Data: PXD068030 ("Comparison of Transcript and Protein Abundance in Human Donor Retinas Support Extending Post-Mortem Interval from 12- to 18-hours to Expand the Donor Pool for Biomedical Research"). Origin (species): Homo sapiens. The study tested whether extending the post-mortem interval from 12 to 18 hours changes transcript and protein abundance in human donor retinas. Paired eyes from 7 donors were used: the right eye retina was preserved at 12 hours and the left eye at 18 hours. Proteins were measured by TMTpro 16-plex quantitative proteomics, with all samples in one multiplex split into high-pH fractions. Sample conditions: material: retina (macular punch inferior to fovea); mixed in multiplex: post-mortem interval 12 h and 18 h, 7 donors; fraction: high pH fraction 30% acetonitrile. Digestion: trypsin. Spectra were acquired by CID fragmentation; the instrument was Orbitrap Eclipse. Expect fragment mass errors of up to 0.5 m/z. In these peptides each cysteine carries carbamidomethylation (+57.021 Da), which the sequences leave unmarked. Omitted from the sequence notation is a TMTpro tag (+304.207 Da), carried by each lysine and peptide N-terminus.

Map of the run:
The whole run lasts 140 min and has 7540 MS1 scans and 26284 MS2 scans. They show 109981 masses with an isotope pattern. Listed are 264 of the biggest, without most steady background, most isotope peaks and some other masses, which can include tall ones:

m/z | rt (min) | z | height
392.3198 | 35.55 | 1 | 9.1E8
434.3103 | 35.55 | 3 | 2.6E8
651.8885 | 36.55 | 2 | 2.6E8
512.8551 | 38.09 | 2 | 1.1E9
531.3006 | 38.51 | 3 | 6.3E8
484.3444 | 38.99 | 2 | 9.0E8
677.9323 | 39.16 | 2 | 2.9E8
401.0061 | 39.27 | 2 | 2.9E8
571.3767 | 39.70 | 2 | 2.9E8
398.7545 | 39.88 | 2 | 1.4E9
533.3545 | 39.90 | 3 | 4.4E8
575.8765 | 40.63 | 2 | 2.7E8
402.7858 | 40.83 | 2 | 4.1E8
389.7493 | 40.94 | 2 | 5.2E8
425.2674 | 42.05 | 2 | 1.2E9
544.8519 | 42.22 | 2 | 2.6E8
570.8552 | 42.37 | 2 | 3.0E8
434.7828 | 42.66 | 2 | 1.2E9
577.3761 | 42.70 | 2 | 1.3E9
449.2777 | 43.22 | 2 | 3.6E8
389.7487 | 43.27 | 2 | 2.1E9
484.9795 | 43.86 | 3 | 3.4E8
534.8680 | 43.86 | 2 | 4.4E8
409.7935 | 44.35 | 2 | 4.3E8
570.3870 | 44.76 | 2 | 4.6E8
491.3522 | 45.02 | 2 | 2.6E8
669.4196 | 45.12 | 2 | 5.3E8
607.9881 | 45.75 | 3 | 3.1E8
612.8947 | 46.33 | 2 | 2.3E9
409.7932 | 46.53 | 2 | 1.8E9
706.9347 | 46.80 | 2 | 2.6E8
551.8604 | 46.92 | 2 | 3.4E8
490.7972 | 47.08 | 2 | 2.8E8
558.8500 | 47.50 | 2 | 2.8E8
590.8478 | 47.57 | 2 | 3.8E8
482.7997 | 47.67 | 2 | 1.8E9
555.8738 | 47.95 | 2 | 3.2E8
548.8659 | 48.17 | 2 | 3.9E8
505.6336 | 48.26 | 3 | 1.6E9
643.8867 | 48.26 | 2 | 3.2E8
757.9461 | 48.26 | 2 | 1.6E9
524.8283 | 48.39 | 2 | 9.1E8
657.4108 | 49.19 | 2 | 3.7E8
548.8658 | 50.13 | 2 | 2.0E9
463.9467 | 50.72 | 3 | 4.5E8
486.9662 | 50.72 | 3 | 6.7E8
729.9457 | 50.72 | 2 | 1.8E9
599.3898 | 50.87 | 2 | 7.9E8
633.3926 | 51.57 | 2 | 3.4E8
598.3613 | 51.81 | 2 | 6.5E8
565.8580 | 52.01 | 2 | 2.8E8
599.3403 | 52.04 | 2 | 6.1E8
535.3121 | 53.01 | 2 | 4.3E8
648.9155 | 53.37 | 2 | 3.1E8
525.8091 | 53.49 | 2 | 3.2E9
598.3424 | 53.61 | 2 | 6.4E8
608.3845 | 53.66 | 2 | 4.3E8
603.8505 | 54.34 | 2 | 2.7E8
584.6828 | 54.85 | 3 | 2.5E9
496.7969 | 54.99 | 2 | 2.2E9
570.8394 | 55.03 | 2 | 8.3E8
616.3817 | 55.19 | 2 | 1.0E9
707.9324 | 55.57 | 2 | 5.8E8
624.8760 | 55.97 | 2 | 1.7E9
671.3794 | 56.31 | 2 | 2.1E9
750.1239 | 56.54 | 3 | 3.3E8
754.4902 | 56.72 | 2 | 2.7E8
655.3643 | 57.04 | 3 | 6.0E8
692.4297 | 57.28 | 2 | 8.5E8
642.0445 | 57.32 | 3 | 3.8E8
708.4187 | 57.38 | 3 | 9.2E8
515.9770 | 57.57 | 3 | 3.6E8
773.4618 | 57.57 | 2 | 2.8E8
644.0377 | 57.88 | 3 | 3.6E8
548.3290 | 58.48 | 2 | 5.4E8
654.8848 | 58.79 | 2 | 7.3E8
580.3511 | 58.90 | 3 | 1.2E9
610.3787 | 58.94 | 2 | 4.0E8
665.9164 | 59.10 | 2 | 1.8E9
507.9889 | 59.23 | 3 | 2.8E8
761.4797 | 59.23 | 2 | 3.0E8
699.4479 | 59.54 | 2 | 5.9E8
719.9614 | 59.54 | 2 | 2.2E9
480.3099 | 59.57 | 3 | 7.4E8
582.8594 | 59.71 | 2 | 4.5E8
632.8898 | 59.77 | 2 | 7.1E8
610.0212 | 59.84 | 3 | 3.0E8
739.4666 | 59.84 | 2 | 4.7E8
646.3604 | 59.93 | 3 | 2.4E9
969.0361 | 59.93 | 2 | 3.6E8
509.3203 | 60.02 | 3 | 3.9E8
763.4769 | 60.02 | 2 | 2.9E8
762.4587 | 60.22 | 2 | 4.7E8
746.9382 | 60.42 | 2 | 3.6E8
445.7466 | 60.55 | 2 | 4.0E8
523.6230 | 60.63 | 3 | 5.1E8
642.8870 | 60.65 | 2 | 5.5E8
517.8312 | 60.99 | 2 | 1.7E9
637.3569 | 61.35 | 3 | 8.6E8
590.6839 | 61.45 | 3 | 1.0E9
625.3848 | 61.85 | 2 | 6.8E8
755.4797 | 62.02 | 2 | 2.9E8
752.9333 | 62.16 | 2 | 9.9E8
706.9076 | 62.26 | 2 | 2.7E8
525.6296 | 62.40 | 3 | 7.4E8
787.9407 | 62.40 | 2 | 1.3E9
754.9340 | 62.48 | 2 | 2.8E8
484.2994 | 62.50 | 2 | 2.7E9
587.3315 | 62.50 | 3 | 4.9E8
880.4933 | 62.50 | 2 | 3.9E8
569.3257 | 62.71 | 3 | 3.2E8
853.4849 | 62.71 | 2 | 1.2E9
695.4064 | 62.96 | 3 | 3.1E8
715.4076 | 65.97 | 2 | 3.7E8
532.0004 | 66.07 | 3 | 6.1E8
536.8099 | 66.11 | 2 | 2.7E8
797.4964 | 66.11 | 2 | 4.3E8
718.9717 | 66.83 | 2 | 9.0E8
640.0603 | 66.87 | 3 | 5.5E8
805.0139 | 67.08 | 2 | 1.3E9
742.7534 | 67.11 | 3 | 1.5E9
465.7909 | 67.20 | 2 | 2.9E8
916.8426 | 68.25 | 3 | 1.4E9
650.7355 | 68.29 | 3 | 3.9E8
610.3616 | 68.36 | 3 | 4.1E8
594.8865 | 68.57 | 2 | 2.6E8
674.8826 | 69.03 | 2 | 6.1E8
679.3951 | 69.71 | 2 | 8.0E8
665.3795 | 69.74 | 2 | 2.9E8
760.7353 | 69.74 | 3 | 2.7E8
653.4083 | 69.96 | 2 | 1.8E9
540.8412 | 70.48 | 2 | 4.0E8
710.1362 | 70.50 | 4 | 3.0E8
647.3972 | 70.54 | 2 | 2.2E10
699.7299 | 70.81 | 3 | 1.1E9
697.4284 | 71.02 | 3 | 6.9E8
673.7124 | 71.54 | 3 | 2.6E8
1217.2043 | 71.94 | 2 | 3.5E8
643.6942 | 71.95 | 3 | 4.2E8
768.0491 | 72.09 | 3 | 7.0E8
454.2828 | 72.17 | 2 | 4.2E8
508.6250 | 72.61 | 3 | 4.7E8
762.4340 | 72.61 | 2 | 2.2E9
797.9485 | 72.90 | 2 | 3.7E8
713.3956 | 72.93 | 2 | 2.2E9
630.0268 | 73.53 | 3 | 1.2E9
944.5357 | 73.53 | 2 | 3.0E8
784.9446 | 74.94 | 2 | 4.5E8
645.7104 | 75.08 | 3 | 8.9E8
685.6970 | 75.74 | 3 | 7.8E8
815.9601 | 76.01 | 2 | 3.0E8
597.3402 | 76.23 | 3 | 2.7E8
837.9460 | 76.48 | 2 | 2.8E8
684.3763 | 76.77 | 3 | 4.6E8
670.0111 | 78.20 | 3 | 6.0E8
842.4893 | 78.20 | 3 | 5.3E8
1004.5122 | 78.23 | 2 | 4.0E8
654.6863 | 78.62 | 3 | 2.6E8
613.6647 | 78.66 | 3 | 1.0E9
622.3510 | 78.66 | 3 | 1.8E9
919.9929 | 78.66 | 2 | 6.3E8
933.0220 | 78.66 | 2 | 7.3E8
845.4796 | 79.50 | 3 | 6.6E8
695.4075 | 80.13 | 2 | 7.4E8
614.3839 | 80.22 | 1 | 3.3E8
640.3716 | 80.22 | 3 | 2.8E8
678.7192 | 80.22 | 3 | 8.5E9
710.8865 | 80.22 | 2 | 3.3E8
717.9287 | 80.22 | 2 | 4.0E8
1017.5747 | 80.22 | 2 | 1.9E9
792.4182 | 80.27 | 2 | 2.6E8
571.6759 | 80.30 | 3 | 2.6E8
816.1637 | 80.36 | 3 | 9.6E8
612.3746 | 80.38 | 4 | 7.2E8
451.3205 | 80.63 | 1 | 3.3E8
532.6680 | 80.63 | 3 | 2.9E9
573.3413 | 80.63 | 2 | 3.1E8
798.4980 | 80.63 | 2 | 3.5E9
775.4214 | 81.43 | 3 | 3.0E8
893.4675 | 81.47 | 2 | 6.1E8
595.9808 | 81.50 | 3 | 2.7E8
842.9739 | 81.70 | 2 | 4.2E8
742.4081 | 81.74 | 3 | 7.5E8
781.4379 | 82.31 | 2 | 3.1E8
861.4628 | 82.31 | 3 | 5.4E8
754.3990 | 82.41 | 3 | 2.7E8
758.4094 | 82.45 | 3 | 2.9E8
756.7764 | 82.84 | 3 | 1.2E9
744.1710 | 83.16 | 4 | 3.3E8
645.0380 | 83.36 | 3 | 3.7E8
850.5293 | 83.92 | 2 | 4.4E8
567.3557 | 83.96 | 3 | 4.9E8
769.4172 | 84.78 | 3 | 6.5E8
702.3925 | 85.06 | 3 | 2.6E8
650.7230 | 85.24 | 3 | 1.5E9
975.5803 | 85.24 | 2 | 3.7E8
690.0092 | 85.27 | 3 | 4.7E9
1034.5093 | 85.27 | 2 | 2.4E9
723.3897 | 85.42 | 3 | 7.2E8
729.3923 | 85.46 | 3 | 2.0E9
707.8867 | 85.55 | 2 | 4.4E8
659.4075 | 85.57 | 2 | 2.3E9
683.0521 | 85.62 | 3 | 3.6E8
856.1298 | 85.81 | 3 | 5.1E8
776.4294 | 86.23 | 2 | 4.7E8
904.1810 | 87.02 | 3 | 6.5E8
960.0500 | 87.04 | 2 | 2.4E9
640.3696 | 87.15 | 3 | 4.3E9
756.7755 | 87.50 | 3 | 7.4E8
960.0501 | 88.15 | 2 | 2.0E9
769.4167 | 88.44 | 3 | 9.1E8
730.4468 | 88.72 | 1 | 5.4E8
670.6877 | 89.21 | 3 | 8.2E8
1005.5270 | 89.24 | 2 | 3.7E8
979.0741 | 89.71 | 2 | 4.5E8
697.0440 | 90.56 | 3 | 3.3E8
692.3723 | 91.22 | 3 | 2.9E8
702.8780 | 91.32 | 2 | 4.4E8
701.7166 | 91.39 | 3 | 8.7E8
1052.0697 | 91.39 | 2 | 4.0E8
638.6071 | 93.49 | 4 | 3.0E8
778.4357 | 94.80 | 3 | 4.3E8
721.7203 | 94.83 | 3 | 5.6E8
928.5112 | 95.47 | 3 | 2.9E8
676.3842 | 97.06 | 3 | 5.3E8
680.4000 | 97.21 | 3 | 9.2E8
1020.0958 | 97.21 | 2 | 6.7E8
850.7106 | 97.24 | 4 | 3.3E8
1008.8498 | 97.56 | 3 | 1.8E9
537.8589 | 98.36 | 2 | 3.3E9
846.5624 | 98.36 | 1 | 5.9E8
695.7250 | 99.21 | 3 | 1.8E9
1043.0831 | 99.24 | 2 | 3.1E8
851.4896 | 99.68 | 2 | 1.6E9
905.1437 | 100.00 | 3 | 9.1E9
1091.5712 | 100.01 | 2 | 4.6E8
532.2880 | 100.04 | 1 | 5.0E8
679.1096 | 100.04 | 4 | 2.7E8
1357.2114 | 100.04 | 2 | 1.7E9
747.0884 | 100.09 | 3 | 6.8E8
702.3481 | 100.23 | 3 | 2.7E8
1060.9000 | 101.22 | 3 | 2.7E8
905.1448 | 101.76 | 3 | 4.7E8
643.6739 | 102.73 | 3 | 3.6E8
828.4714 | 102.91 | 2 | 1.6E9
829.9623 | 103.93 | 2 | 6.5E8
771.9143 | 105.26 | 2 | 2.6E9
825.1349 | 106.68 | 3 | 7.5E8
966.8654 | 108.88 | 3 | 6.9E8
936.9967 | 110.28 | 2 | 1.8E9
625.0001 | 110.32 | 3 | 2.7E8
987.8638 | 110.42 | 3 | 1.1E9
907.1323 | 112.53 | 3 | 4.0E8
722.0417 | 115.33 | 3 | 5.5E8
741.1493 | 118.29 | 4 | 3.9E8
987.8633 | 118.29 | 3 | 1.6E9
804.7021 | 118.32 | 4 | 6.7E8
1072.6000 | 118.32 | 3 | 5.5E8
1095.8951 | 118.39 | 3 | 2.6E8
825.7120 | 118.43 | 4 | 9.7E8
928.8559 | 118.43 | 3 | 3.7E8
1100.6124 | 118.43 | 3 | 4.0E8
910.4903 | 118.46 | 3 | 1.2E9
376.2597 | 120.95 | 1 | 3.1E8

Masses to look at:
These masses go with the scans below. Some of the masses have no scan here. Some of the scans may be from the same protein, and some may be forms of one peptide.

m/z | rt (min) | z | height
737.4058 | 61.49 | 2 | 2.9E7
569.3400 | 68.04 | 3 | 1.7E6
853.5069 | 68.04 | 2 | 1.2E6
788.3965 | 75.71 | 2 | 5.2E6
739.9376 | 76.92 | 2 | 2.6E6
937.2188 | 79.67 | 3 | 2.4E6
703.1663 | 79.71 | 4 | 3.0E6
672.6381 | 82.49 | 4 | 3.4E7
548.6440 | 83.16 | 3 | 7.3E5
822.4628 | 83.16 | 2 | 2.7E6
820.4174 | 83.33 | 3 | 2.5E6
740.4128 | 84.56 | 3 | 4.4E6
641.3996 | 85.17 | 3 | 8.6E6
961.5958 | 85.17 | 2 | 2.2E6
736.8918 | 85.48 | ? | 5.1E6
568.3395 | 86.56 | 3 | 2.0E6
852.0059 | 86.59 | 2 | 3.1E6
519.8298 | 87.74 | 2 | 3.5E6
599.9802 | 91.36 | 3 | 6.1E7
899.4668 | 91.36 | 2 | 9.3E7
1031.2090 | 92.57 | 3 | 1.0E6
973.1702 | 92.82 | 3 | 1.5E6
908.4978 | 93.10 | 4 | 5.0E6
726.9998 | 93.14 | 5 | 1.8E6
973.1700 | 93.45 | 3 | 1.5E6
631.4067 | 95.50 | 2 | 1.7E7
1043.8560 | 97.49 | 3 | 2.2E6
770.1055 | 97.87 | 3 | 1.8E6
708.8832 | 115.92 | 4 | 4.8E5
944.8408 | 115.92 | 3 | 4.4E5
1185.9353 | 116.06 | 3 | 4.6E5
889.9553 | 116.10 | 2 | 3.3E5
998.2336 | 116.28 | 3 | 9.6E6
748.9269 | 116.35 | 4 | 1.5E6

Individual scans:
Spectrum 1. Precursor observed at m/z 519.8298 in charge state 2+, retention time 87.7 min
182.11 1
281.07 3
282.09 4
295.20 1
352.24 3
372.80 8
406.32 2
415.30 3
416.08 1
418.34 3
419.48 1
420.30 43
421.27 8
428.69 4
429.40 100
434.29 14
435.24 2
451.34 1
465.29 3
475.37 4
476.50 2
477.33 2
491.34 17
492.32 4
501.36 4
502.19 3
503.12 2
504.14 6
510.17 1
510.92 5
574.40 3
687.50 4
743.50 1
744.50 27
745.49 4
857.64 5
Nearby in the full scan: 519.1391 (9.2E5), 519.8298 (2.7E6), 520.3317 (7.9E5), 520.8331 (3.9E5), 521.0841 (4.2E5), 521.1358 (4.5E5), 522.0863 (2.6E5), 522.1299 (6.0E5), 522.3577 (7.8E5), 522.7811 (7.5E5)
Sequences that fit:
  GLVLGIY: high
Protein: Cytosol aminopeptidase (LAP3, P28838)
Fragment ions: y1 182.11; y2 295.20; y3 352.24; y4 465.29; b2 475.37; b2 isotope 476.50; prec-H2O++ 510.92; b3 574.40; b4 687.50; b5 744.50; b5 isotope 745.49; b6 857.64

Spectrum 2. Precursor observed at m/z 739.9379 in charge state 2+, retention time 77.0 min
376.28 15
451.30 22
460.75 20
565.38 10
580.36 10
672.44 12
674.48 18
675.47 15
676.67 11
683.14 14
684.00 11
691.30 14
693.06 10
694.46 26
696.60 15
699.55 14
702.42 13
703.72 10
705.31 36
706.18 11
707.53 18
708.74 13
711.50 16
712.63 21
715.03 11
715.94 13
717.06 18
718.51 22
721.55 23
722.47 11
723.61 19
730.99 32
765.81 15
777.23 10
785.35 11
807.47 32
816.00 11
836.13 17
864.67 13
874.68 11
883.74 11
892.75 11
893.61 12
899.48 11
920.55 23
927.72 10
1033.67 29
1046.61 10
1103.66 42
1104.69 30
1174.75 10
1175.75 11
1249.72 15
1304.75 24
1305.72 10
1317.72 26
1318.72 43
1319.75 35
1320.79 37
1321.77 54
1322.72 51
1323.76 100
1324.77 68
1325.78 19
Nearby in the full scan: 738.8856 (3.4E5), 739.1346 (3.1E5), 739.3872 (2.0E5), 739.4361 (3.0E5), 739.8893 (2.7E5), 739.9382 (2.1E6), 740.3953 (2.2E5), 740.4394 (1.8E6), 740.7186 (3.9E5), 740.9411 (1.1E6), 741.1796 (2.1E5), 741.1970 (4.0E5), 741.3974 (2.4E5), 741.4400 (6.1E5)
Sequences that fit:
  AGFNLLLAAER: very high
Protein: E3 ubiquitin-protein ligase TRIM36 (TRIM36, Q9NQ86)
Fragment ions: b1 376.28; b3 580.36; y6 672.44; b4 694.46; prec-H2O++ 730.99; b5 807.47; y8 899.48; b6 920.55; b7 1033.67; y9 1046.61; y10 1103.66; b9 1175.75; b10 1304.75; b10 isotope 1305.72

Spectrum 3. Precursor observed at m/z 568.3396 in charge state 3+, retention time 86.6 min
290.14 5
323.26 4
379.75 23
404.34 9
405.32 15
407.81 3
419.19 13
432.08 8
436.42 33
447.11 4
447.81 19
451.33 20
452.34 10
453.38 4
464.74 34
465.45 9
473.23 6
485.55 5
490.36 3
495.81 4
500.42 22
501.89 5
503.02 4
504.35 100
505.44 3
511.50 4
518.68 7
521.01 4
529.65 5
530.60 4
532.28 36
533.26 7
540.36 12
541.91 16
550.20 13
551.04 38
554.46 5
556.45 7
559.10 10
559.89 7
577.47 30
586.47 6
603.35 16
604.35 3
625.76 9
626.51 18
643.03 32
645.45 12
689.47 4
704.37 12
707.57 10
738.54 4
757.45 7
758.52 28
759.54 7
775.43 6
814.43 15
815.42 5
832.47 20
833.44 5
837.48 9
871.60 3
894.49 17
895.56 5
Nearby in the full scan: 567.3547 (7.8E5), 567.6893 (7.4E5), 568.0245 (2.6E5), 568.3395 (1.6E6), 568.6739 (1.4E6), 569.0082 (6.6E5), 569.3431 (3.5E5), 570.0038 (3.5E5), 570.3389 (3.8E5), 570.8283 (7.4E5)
Sequences that fit:
  NLLLLGATAIEDR: very high
Protein: Phospholipid-transporting ATPase IB (ATP8A2, Q9NTI2)
Fragment ions: y2 290.14; y3 419.19; b5++ 436.42; b6++ 464.74; y9++ 473.23; b7++ 500.42; a2 504.35; y4 532.28; y4 isotope 533.26; b8-H2O++ 541.91; b8++ 551.04; b9-H2O++ or y11-H2O++ 577.47; y5 603.35; y5 isotope 604.35; y12++ or b10++ 643.03; b3 645.45; y6 704.37; b11++ 707.57; b4 758.52; b4 isotope 759.54; y7 775.43; y8-H2O 814.43; y8 832.47; y8 isotope 833.44; b5 871.60

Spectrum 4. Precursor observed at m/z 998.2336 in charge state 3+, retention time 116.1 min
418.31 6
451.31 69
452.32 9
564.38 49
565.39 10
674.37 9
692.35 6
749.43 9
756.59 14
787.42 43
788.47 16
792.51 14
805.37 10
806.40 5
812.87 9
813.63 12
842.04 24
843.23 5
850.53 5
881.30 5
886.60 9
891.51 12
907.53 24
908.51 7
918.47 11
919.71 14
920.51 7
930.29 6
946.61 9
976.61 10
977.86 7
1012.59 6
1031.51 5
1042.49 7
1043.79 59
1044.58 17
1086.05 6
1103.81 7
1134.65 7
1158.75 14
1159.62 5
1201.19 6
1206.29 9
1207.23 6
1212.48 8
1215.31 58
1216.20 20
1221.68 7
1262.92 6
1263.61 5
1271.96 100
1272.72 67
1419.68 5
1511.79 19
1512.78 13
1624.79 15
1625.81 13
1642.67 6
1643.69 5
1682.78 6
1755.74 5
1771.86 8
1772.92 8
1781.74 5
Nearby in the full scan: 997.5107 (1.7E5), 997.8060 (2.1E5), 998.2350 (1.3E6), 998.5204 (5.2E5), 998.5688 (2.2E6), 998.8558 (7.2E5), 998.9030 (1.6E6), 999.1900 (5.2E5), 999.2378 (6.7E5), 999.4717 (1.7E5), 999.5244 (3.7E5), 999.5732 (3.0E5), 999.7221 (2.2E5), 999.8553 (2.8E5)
Sequences that fit:
  LQQLPQGDLDVLFSNIDDIIK: very high
Protein: Rho guanine nucleotide exchange factor 37 (ARHGEF37, A1IGU5)
Fragment ions: b1 418.31; y1 451.31; y1 isotope 452.32; y2 564.38; y2 isotope 565.39; b3 674.37; b11++ 756.59; b4 787.42; b4 isotope 788.47; y4 792.51; b12++ 812.87; b13++ 886.60; y5 907.53; y5 isotope 908.51; b14++ 930.29; b6 1012.59; b16++ 1043.79; y17++ 1103.81; y7 1134.65; b18++ 1158.75; b19-H2O++ 1206.29; b19++ 1215.31; y8 1221.68; b20++ 1271.96; b11 1511.79; b11 isotope 1512.78; b12 1624.79; b12 isotope 1625.81; b13 1771.86; b13 isotope 1772.92

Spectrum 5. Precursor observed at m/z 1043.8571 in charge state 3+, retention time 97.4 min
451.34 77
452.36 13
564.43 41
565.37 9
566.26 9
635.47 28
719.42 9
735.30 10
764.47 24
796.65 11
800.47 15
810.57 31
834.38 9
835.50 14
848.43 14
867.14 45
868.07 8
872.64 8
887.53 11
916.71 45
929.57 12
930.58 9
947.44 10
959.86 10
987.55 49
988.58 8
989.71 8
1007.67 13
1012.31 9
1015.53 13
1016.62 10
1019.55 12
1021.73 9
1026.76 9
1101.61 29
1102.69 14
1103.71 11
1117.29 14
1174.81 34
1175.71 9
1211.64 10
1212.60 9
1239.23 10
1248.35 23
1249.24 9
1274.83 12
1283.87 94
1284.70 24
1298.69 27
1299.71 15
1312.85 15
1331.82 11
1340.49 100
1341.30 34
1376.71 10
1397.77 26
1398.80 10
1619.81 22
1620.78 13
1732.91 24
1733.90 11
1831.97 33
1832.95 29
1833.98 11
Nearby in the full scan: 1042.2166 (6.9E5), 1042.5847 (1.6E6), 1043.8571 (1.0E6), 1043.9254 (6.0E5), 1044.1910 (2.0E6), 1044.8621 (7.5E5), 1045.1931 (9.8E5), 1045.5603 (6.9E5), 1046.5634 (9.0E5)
Sequences that fit:
  GGFSFSTLDCGWIVSDCTAEALK: very high
Protein: Lanosterol synthase (LSS, P48449)
Fragment ions: y1 451.34; y1 isotope 452.36; y2 564.43; y2 isotope 565.37; b3 566.26; y3 635.47; y4 764.47; b5 800.47; b12++ 810.57; y5 835.50; b13++ 867.14; b6 887.53; b14++ 916.71; b15++ 959.86; b8 1101.61; b8 isotope 1102.69; b19-H2O++ 1174.81; y8 1211.64; y8 isotope 1212.60; y19++ or b20-H2O++ 1239.23; b20++ 1248.35; b21-H2O++ 1274.83; b21++ 1283.87; y9 1298.69; y9 isotope 1299.71; b22++ 1340.49; b10 1376.71; y10 1397.77; y10 isotope 1398.80; b12 1619.81; b12 isotope 1620.78; b13 1732.91; b13 isotope 1733.90; b14 1831.97; b14 isotope 1832.95

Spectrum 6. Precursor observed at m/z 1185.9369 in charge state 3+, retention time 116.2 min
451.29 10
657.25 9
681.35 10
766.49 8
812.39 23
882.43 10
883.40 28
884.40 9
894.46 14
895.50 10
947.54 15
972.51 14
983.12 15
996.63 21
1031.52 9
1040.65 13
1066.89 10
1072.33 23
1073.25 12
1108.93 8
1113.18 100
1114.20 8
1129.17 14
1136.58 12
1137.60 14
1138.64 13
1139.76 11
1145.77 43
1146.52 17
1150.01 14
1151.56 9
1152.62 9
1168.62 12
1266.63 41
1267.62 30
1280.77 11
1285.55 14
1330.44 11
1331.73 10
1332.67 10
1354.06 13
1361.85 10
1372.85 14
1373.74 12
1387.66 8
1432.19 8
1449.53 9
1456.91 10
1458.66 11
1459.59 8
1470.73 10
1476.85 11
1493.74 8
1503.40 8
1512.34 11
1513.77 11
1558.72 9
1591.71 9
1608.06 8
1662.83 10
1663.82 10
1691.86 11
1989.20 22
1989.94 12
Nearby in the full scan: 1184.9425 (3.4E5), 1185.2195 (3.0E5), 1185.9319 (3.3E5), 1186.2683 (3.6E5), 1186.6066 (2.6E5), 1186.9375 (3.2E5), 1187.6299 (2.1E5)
Sequences that fit:
  LLSYINEEPLDAN[+0.9840]GYFNLGMLAMDDK: moderate
  LLSYINEEPLDANGYFN[+0.9840]LGMLAMDDK: very low
Localization is not certain.
Protein: Protein O-mannosyl-transferase TMTC3 (TMTC3, Q6ZXV5)
Fragment ions, assuming the first: y1 451.29; y3 681.35; y4 812.39; y5 883.40; y5 isotope 884.40; b5 894.46; b5 isotope 895.50; y14++ 947.54; y15++ 983.12; y6 996.63; y16-H2O++ 1031.52; y16++ 1040.65; y18-H2O++ 1136.58; b7 1137.60; b7 isotope 1138.64; y18++ 1145.77; b8 1266.63; b8 isotope 1267.62; b20++ 1280.77; y21++ 1331.73; b22++ 1372.85; y22++ 1387.66; b10 1476.85; y11 1558.72; b11 1591.71; b12 1662.83; b12 isotope 1663.82

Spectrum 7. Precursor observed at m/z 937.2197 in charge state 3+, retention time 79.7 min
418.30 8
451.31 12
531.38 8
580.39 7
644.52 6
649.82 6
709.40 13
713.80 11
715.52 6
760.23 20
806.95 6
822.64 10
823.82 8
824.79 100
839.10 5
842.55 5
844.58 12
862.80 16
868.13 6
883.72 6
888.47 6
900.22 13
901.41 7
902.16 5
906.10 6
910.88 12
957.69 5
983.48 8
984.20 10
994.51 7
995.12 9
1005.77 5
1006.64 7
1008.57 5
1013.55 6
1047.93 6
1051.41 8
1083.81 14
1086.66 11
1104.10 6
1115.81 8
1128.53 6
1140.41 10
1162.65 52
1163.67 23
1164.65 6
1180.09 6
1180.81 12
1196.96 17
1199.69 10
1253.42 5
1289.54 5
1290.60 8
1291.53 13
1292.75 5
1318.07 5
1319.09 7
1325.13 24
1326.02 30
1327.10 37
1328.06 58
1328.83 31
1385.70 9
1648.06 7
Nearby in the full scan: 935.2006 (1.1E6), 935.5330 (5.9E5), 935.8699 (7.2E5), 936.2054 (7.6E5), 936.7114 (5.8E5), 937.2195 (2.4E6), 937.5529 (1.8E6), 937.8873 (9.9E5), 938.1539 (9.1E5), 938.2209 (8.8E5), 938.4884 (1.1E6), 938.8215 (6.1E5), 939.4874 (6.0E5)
Sequences that fit:
  LLLAELEKEPGGEIEEK: very high
Protein: Inositol hexakisphosphate and diphosphoinositol-pentakisphosphate kinase 1 (PPIP5K1, Q6PFW1)
Fragment ions: b1 418.30; y1 451.31; b2 531.38; y2 580.39; b3 644.52; y3 709.40; b4 715.52; b8++ 760.23; y4 822.64; b9++ 824.79; b5 844.58; y10++ 862.80; b6 957.69; y12++ 983.48; b13++ 994.51; y6 1008.57; y13++ 1047.93; b14++ 1051.41; y14++ 1083.81; b7 1086.66; b15++ 1115.81; y15++ 1140.41; y8 1162.65; y8 isotope 1163.67; b16++ 1180.09; y16++ 1196.96; y9 1291.53; b9 1648.06

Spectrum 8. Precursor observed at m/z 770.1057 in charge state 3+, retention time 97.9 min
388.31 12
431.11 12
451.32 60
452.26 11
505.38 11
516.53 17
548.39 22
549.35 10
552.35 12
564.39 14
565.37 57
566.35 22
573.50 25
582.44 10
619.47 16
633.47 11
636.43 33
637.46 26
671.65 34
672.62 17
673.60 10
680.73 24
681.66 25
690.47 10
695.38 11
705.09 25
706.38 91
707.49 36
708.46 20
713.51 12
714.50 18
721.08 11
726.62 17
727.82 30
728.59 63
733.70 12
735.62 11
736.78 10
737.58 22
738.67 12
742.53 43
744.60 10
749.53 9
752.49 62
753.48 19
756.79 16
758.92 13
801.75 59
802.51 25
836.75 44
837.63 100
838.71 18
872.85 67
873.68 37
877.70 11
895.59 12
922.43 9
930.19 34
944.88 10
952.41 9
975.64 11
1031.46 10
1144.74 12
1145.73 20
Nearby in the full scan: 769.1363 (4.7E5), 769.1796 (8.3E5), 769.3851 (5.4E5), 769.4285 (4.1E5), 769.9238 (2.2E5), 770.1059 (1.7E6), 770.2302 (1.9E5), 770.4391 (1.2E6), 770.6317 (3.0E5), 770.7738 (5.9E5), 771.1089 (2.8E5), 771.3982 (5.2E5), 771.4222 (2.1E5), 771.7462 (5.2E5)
Sequences that fit:
  EELQNLIQSLEAANK: very high
Protein: COMM domain-containing protein 8 (COMMD8, Q9NX08)
Fragment ions: y1 451.32; y1 isotope 452.26; y2-NH3 548.39; y2-NH3 isotope 549.35; y2 565.37; y2 isotope 566.35; y3 636.43; b9-H2O++ 671.65; y4-NH3 690.47; y4 707.49; y4 isotope 708.46; b11++ 801.75; b12++ or y5 836.75; b13++ 872.85; b7 1144.74

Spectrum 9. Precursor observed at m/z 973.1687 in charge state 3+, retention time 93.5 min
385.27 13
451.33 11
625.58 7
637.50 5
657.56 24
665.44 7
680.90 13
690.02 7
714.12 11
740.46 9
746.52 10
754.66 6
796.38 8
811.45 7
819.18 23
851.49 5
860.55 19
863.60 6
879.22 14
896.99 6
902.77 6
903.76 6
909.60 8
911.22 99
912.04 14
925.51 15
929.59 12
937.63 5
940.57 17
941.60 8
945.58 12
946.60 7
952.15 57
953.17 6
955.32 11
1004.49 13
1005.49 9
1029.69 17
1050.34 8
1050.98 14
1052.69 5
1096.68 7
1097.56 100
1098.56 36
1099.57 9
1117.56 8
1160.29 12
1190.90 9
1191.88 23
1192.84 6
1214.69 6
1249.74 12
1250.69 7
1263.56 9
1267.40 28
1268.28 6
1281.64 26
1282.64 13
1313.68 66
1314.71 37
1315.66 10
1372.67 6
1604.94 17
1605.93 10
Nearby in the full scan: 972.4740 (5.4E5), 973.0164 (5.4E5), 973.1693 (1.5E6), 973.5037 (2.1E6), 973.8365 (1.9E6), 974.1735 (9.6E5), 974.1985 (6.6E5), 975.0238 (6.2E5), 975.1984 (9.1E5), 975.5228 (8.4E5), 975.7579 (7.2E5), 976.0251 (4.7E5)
Sequences that fit:
  VNFMEGDPSPLLPVLGM[+15.9949]YHDPLR: very high
Protein: Potassium voltage-gated channel subfamily B member 1 (KCNB1, Q14721)
Fragment ions: y3 385.27; y11++ 657.56; b3 665.44; y12++ 714.12; b11++ 746.52; b4 796.38; y14++ 819.18; b13++ 851.49; y16++ 911.22; b5 925.51; y8 1004.49; y8 isotope 1005.49; y19-H2O++ 1052.69; b7 1097.56; b7 isotope 1098.56; y9 1117.56; b9-H2O 1263.56; b20++ 1267.40; b9 1281.64; b9 isotope 1282.64; y11 1313.68; y11 isotope 1314.71; b12 1604.94; b12 isotope 1605.93

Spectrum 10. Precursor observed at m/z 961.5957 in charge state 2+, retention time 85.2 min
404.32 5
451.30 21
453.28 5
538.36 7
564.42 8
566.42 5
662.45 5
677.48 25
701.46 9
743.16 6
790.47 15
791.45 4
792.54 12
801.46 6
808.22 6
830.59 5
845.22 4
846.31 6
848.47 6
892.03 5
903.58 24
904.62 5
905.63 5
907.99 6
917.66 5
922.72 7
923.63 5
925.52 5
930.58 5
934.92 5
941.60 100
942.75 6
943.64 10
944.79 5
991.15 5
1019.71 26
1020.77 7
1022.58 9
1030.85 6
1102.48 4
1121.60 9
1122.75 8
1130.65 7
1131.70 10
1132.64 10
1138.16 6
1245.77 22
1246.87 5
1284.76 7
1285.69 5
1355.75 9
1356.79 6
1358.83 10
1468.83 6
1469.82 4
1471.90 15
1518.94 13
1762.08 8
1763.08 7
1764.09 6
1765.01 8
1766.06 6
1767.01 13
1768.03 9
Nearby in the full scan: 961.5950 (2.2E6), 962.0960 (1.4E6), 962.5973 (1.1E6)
Sequences that fit:
  VSGELIGGLDIIK: very high
Protein: Glutaredoxin-3 (GLRX3, O76003)
Fragment ions: b1 404.32; y1 451.30; y2 564.42; y3 or b4 677.48; b5 790.47; b5 isotope 791.45; y4 792.54; b6 903.58; b6 isotope 904.62; y5 905.63; y7 1019.71; y7 isotope 1020.77; b9 1130.65; y8 1132.64; b10 or y9 1245.77; b11 1358.83; b12 1471.90; y12 1518.94

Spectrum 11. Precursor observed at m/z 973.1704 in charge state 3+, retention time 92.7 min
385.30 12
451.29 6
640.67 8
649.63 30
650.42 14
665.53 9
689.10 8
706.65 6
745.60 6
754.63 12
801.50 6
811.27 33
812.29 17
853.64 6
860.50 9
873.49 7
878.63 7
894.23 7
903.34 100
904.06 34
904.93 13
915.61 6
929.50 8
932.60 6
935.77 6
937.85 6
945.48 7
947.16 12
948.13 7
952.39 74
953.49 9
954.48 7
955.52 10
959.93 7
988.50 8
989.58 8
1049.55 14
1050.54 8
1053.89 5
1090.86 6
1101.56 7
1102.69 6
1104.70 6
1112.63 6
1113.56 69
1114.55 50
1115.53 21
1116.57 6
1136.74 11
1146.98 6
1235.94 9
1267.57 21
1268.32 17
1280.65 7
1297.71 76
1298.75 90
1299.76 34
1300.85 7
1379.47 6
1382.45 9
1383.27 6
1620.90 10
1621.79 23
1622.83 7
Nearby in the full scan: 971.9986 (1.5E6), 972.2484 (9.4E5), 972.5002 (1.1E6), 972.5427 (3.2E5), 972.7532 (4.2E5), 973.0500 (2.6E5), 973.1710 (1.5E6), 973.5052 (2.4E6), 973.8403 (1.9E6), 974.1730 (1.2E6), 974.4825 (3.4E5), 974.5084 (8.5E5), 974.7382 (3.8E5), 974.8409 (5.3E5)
Same precursor as scan 9. A modification may sit on another residue here, which would move the fragments between the two sites. Shared peaks include that scan's b3, b20++ and y3.
Sequences that fit:
  VNFM[+15.9949]EGDPSPLLPVLGMYHDPLR: high
Protein: Potassium voltage-gated channel subfamily B member 1 (KCNB1, Q14721)
Fragment ions: y3 385.30; y11++ 649.63; b3 665.53; b11++ 754.63; y14++ or b12++ 811.27; y16++ 903.34; y8 988.50; y9 1101.56; b7 1113.56; b7 isotope 1114.55; b20++ 1267.57; y11 1297.71; y14 or b12 1620.90

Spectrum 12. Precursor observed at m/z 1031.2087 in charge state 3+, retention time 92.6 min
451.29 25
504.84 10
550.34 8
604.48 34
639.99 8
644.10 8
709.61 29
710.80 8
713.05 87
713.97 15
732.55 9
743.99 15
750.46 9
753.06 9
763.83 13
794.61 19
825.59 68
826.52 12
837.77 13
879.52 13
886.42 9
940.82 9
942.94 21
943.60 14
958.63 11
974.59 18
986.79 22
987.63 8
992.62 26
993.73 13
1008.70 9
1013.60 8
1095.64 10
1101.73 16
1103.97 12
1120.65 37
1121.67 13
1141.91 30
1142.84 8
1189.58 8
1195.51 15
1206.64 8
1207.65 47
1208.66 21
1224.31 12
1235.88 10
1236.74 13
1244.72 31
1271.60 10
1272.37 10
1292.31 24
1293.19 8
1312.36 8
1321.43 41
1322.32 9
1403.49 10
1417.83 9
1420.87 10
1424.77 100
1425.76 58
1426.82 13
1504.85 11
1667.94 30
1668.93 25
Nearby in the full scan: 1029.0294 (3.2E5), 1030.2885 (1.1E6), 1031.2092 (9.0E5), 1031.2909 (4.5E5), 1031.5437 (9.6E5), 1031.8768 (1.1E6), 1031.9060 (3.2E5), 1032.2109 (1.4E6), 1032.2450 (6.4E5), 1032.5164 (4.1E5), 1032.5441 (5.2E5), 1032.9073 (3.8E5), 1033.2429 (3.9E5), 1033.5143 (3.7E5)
Sequences that fit:
  EGLQFIQSPLSYPGTQEQYAVYLR: high
Protein: Zinc finger CCCH domain-containing protein 7A (ZC3H7A, Q8IWR0)
Fragment ions: y3 451.29; y4 550.34; b3 604.48; b10++ 709.61; y12++ 713.05; b4 732.55; b11++ 753.06; y13++ 794.61; b12-H2O++ 825.59; b5 879.52; y16++ 942.94; b6-H2O 974.59; y17++ 986.79; b6 992.62; b6 isotope 993.73; b7 1120.65; b7 isotope 1121.67; b8 1207.65; b8 isotope 1208.66; y21++ 1244.72; b20++ 1271.60; y22-H2O++ 1292.31; b21-H2O++ 1312.36; b21++ 1321.43; b10 1417.83; y12 1424.77; y12 isotope 1425.76; b11 1504.85; b12 1667.94; b12 isotope 1668.93

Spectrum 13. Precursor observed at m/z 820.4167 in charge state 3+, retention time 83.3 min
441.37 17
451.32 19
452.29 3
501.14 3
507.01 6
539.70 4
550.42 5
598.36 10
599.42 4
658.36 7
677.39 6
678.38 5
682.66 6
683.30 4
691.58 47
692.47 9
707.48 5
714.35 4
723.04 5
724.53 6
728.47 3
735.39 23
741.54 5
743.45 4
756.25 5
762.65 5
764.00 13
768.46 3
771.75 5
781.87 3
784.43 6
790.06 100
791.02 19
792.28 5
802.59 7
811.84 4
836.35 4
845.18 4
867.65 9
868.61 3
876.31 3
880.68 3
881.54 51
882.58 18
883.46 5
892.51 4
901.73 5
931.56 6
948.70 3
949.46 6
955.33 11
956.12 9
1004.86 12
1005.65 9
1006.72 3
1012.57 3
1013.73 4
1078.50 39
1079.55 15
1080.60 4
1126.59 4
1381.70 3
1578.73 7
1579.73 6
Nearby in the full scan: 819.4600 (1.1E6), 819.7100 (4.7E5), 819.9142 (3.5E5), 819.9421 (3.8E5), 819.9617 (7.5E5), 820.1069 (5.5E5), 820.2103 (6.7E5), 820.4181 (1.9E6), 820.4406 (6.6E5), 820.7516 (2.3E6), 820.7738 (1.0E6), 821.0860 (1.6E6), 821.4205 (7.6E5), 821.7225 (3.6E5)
Sequences that fit:
  NGDNMLEPSANMPWFK: very high
Protein: Elongation factor 1-alpha 1 (EEF1A1, P68104) (or a close relative)
Fragment ions: y4++ 441.37; y1 451.32; y1 isotope 452.29; y2 598.36; b10-H2O++ 658.36; a4 677.39; y9++ 691.58; b11++ 724.53; y3 784.43; b12++ 790.06; b5 836.35; y4 881.54; y4 isotope 882.58; b6 949.46; b15++ 1004.86; y5 1012.57; b7 1078.50; b7 isotope 1079.55; y6 1126.59; y9 1381.70; b12 1578.73; b12 isotope 1579.73

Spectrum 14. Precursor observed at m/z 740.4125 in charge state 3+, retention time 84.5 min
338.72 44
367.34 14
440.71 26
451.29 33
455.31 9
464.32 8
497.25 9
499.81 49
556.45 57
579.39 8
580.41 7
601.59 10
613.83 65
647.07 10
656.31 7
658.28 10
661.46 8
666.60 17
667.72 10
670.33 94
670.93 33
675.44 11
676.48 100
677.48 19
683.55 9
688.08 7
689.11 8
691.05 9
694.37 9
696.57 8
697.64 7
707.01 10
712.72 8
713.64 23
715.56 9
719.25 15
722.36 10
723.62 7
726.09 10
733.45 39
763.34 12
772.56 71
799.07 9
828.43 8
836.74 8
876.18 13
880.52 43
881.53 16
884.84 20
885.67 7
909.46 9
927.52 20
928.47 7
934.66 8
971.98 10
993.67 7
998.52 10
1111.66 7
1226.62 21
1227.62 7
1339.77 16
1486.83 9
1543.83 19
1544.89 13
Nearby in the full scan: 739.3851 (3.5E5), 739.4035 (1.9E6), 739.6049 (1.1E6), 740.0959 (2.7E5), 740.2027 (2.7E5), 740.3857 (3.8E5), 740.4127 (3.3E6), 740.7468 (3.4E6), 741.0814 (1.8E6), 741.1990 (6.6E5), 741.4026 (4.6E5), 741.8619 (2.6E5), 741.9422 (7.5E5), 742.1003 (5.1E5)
Sequences that fit:
  YSDGSIALDIFGPQK: very high
Protein: Tyrosine-protein phosphatase non-receptor type 13 (PTPN13, Q12923)
Fragment ions: y3++ 338.72; y4++ 367.34; y5++ 440.71; y1 451.29; b6++ 464.32; y6++ 497.25; b7++ 499.81; b8++ 556.45; y2 579.39; b9++ 613.83; y9++ 647.07; b10-H2O++ 661.46; b3 or b10++ 670.33; y3 676.48; y3 isotope 677.48; y4 733.45; b12++ 772.56; y5 880.52; y5 isotope 881.53; b14++ 884.84; b6-H2O 909.46; b6 927.52; b6 isotope 928.47; y6 993.67; b7 998.52; b8 1111.66; b9 1226.62; b9 isotope 1227.62; b10 1339.77; b11 1486.83; b12 1543.83; b12 isotope 1544.89

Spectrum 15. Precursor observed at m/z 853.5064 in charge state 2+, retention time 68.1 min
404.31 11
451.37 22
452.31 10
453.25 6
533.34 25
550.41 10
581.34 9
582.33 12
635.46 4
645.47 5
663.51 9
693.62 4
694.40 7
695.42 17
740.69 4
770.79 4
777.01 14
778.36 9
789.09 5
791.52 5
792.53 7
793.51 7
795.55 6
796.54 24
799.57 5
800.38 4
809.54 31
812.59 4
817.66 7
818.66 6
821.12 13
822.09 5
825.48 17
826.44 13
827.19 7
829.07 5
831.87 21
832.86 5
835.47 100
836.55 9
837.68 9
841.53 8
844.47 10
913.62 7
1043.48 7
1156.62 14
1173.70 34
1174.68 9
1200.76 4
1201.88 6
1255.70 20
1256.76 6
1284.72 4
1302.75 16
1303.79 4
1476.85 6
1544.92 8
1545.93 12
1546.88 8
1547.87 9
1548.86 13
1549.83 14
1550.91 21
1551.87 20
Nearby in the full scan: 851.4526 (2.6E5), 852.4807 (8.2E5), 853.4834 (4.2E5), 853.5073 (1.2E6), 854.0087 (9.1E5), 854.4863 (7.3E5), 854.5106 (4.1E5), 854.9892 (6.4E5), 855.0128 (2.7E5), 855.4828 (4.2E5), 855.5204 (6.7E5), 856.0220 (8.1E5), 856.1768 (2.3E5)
Sequences that fit:
  VEPYSYLVK: very high
Protein: E3 ubiquitin-protein ligase TRIM36 (TRIM36, Q9NQ86)
Fragment ions: b1 404.31; y1 451.37; b2 533.34; y2 550.41; y3-H2O 645.47; y3 663.51; b4 793.51; y4-NH3 809.54; prec-H2O++ 844.47; y5 913.62; b6 1043.48; b7 1156.62; y7 1173.70; y7 isotope 1174.68; b8 1255.70; b8 isotope 1256.76; y8-H2O 1284.72; y8 1302.75; y8 isotope 1303.79

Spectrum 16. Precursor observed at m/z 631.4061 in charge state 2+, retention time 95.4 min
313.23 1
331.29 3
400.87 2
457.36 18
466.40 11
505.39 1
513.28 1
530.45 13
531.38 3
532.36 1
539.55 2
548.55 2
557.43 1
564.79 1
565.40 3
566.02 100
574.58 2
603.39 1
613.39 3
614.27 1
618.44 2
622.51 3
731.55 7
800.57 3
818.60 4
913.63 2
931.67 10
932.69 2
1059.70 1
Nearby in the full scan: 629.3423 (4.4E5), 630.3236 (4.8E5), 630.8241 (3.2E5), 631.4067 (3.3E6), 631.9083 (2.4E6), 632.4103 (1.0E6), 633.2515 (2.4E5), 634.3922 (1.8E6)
Sequences that fit:
  TVLLSIQAL: moderate
  TVLLSLQAL: very low
The sequence fits with Ile and with Leu.
Protein: Ubiquitin-conjugating enzyme E2 N (UBE2N, P61088) (or a close relative)
Fragment ions, assuming the first: y3 331.29; b2 505.39; b3 618.44; prec-H2O++ 622.51; b4 731.55; b5-H2O 800.57; b5 818.60; b6-H2O 913.63; b6 931.67; b6 isotope 932.69; b7 1059.70

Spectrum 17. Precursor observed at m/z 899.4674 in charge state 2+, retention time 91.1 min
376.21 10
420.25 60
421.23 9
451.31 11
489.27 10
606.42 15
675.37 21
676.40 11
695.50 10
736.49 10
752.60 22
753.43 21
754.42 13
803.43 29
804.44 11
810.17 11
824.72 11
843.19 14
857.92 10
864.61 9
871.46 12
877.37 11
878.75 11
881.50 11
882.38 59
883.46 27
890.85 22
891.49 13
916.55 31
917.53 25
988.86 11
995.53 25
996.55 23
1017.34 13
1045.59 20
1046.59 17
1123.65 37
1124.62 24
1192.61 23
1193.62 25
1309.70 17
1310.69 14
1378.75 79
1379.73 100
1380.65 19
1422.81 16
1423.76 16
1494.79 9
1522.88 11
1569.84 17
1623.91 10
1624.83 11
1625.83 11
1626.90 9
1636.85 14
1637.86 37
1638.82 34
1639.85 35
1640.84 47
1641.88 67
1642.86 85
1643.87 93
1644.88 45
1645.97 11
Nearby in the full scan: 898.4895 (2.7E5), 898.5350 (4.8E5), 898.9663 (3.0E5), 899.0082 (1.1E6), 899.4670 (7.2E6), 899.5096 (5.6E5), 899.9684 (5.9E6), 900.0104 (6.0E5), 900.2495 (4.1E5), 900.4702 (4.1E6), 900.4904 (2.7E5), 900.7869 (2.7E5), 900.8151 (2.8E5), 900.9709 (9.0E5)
Sequences that fit:
  DWFEIQWISNR: very high
Protein: Peripherin-2 (PRPH2, P23942)
Fragment ions: y3 376.21; b1 420.25; b1 isotope 421.23; y4 489.27; b2 606.42; y5 675.37; y5 isotope 676.40; b3 753.43; b3 isotope 754.42; y6 803.43; y6 isotope 804.44; b4 882.38; b4 isotope 883.46; y7 916.55; b5 995.53; y8 1045.59; y8 isotope 1046.59; b6 1123.65; b6 isotope 1124.62; y9 1192.61; b7 1309.70; b7 isotope 1310.69; y10 1378.75; b8 1422.81; b8 isotope 1423.76; b10 1623.91; b10 isotope 1624.83

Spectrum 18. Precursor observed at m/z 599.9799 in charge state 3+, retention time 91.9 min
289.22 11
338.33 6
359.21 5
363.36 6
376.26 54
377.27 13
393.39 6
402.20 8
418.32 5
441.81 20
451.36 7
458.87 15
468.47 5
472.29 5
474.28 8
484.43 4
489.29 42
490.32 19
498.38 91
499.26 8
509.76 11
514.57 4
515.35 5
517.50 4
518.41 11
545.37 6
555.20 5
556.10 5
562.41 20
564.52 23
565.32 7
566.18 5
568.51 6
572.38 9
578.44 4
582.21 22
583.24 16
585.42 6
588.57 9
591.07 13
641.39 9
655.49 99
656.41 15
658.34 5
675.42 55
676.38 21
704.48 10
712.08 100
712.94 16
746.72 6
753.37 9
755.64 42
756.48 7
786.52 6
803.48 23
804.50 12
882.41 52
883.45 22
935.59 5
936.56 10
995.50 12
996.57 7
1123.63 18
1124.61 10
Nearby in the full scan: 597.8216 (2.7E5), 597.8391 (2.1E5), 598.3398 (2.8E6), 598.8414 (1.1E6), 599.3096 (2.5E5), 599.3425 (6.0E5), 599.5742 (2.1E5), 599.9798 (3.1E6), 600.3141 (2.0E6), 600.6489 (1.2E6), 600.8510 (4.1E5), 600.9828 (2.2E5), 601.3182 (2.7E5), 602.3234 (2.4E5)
Same neutral mass as scan 17, in a different charge state. The peaks in common include scan 17's b3, b4, b5, b6, y3, y4, y5 and y6.
Sequences that fit:
  DWFEIQWISNR: very high
Protein: Peripherin-2 (PRPH2, P23942)
Fragment ions: y2 289.22; y5++ 338.33; y3-NH3 359.21; y3 376.26; y3 isotope 377.27; y6-H2O++ 393.39; y6++ 402.20; b4++ 441.81; y7++ 458.87; y4-NH3 472.29; y4 489.29; b5++ 498.38; b6++ 562.41; a2 578.44; b7++ 655.49; y5-NH3 658.34; y5 675.42; y5 isotope 676.38; b8++ 712.08; b3 753.37; b9++ 755.64; y6 803.48; y6 isotope 804.50; b4 882.41; b4 isotope 883.45; b5 995.50; b5 isotope 996.57; b6 1123.63; b6 isotope 1124.61

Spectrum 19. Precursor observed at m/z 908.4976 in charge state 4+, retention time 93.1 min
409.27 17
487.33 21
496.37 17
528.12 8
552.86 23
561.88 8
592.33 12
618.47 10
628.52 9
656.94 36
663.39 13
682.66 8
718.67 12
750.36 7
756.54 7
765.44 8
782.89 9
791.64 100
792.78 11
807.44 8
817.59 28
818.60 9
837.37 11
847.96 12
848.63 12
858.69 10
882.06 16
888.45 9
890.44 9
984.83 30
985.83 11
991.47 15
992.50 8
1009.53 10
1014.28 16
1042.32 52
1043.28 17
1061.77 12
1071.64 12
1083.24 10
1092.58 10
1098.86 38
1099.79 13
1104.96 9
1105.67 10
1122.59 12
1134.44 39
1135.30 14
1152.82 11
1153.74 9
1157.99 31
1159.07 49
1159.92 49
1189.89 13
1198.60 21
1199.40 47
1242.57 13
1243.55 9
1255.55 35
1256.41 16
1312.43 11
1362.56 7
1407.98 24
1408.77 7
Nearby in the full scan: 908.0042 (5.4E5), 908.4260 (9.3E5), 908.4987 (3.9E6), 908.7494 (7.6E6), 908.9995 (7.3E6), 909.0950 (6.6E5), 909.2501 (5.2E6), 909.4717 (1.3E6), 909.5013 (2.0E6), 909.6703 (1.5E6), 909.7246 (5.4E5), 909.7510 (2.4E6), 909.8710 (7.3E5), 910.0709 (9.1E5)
Sequences that fit:
  DGN[+0.9840]ASGTTLLEALDCILPPTRPTDKPLR: high
Protein: Elongation factor 1-alpha 1 (EEF1A1, P68104) (or a close relative)
Fragment ions: y4++ 409.27; b9++ 561.88; b3 592.33; y14+++ 656.94; b4 663.39; b5 750.36; y17+++ 756.54; y11++ 791.64; b6 807.44; y4 817.59; y4 isotope 818.60; y19+++ 837.37; b7-H2O 890.44; y14++ 984.83; b8-H2O 991.47; b8 1009.53; y15++ 1042.32; b25+++ 1083.24; y16++ 1098.86; b9 or b19++ 1122.59; y17++ 1134.44; y18++ 1198.60; y19++ 1255.55; y21++ 1362.56; b24++ 1407.98

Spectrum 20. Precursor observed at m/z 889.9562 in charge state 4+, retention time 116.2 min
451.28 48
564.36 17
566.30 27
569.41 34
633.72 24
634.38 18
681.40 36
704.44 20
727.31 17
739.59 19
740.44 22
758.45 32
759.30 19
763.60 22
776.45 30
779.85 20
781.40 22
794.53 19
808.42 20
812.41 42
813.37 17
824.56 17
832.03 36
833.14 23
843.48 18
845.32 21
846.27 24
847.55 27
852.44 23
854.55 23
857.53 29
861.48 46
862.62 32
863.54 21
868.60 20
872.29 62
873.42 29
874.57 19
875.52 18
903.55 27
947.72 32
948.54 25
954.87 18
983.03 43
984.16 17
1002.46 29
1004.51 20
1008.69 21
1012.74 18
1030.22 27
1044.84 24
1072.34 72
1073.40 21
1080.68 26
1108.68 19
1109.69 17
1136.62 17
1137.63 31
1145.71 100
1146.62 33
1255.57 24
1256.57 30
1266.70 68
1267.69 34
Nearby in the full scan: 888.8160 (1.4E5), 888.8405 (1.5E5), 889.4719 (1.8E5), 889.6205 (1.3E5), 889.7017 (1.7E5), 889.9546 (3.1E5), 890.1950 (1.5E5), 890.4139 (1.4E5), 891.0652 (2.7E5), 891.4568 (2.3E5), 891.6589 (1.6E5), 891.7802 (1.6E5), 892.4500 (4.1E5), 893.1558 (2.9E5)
Sequences that fit:
  LLSYINEEPLDAN[+0.9840]GYFNLGMLAMDDK via the M+1 peak: moderate
  LLSYINEEPLDANGYFN[+0.9840]LGMLAMDDK via the M+1 peak: very low
  LLSYINEEPLDANGYFNLGMLAMDDK via the M+2 peak: very low
The 1 Da shift has two readings: isotope or deamidation.
Protein: Protein O-mannosyl-transferase TMTC3 (TMTC3, Q6ZXV5)
Fragment ions, assuming the first: y1 451.28; y7++ 564.36; y2 566.30; y3 681.40; y11++ 779.85; b4 781.40; y4 812.41; y4 isotope 813.37; y12++ 861.48; y14++ 947.72; y15++ 983.03; b6 1008.69; b7 1137.63; y18++ 1145.71; b8 1266.70; b8 isotope 1267.69

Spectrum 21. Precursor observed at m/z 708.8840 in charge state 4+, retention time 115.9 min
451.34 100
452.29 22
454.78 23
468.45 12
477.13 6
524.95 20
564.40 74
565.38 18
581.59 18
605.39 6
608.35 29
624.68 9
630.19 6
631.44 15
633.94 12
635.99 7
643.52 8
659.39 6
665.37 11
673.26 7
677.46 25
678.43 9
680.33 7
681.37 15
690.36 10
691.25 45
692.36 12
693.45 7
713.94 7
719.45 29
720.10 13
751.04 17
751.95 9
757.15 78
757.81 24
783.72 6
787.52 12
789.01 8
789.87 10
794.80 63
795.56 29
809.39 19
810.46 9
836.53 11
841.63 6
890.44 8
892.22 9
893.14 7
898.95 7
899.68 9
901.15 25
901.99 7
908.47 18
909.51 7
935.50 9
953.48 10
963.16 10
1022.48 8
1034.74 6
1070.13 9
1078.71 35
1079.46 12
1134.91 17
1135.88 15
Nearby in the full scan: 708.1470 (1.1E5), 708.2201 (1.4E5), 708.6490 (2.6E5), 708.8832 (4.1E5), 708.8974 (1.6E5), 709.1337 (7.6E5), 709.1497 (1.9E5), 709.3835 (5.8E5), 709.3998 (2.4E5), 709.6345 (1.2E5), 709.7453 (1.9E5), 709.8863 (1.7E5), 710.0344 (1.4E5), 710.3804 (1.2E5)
Sequences that fit:
  VFEEVQDDFCNIQNILLK: very high
Protein: Intron Large complex component GCFC2 (GCFC2, P16383)
Fragment ions: y1 451.34; y1 isotope 452.29; y2 564.40; y2 isotope 565.38; y3-H2O 659.39; y3 677.46; y3 isotope 678.43; b3 680.33; b10++ 787.52; b4 809.39; b4 isotope 810.46; y11++ 841.63; y12++ 898.95; b12++ 901.15; b5 908.47; b5 isotope 909.51; y13++ 963.16; b14++ 1022.48; b15++ 1078.71

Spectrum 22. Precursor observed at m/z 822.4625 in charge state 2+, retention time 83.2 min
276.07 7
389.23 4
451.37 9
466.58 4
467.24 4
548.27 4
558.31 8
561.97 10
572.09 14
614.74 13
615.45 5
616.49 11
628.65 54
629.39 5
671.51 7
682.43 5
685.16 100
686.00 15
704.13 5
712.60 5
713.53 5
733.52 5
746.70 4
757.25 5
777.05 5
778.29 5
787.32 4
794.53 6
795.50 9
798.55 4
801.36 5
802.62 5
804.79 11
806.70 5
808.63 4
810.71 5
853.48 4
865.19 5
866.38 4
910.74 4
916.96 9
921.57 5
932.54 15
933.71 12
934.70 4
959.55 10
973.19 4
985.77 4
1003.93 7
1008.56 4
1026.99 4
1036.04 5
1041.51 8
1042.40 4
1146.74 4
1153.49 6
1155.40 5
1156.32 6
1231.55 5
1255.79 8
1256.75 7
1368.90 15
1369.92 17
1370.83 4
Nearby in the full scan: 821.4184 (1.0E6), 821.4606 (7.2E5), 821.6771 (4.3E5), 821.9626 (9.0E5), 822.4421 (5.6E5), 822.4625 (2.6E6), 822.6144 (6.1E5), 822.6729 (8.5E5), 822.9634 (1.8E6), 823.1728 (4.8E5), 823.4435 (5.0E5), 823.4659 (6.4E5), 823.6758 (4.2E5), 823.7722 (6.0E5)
Sequences that fit:
  ELFTHPLILPC: very high
Protein: E3 ubiquitin-protein ligase TRIM36 (TRIM36, Q9NQ86)
Fragment ions: y2 276.07; y3 389.23; b7++ 572.09; y5 615.45; b8++ 628.65; b9++ 685.16; b4 795.50; b5 932.54; b5 isotope 933.71; b8 1255.79; b8 isotope 1256.75; b9 1368.90

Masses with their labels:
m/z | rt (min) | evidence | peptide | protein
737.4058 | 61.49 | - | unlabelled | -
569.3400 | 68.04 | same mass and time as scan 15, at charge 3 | VEPYSYLVK | TRIM36
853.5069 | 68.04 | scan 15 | VEPYSYLVK | TRIM36
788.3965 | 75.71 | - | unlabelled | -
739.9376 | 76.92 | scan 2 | AGFNLLLAAER | TRIM36
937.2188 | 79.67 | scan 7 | LLLAELEKEPGGEIEEK | PPIP5K1
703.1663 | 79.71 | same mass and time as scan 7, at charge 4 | LLLAELEKEPGGEIEEK | PPIP5K1
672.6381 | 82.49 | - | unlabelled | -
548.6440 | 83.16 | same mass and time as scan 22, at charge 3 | ELFTHPLILPC | TRIM36
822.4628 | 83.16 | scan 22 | ELFTHPLILPC | TRIM36
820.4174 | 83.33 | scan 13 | NGDNMLEPSANMPWFK | EEF1A1 (or a close relative)
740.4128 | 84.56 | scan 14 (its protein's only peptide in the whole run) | YSDGSIALDIFGPQK | PTPN13 (rests on one peptide)
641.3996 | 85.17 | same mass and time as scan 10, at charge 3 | VSGELIGGLDIIK | GLRX3
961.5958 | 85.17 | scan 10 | VSGELIGGLDIIK | GLRX3
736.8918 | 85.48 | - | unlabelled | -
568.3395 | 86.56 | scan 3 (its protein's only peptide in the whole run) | NLLLLGATAIEDR | ATP8A2 (rests on one peptide)
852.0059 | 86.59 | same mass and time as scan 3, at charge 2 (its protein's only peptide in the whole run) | NLLLLGATAIEDR | ATP8A2 (rests on one peptide)
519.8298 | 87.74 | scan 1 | GLVLGIY | LAP3
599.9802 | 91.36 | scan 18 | DWFEIQWISNR | PRPH2
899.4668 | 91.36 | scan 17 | DWFEIQWISNR | PRPH2
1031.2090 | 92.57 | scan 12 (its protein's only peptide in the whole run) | EGLQFIQSPLSYPGTQEQYAVYLR | ZC3H7A (rests on one peptide)
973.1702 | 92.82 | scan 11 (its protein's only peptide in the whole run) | VNFM[+15.9949]EGDPSPLLPVLGMYHDPLR | KCNB1 (rests on one peptide)
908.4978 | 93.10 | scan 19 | DGN[+0.9840]ASGTTLLEALDCILPPTRPTDKPLR | EEF1A1 (or a close relative)
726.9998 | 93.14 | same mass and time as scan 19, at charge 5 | DGN[+0.9840]ASGTTLLEALDCILPPTRPTDKPLR | EEF1A1 (or a close relative)
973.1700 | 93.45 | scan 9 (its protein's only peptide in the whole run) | VNFMEGDPSPLLPVLGM[+15.9949]YHDPLR | KCNB1 (rests on one peptide)
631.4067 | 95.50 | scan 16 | TVLLSIQAL (I or L uncertain) | UBE2N (or a close relative)
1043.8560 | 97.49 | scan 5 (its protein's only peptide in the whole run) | GGFSFSTLDCGWIVSDCTAEALK | LSS (rests on one peptide)
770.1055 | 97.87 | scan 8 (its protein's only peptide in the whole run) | EELQNLIQSLEAANK | COMMD8 (rests on one peptide)
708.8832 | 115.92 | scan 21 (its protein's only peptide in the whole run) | VFEEVQDDFCNIQNILLK | GCFC2 (rests on one peptide)
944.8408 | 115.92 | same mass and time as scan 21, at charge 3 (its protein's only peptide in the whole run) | VFEEVQDDFCNIQNILLK | GCFC2 (rests on one peptide)
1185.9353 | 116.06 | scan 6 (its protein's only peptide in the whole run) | LLSYINEEPLDAN[+0.9840]GYFNLGMLAMDDK (site uncertain) | TMTC3 (rests on one peptide)
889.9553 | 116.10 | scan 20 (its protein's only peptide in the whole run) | LLSYINEEPLDAN[+0.9840]GYFNLGMLAMDDK via the M+1 peak (uncertain) | TMTC3 (rests on one peptide)
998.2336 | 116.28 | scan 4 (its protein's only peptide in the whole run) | LQQLPQGDLDVLFSNIDDIIK | ARHGEF37 (rests on one peptide)
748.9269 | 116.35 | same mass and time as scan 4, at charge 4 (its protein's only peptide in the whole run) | LQQLPQGDLDVLFSNIDDIIK | ARHGEF37 (rests on one peptide)

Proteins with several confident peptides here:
- Scans 2, 15 and 22: 3 peptides of E3 ubiquitin-protein ligase TRIM36 (TRIM36, Q9NQ86). These scans cover residues 38-48, 541-551 and 580-588 of its 728 residues.
- Scans 13 and 19: 2 peptides of Elongation factor 1-alpha 1 (EEF1A1, P68104). These scans cover residues 197-212 and 220-247 of its 462 residues. Each could also come from a close relative.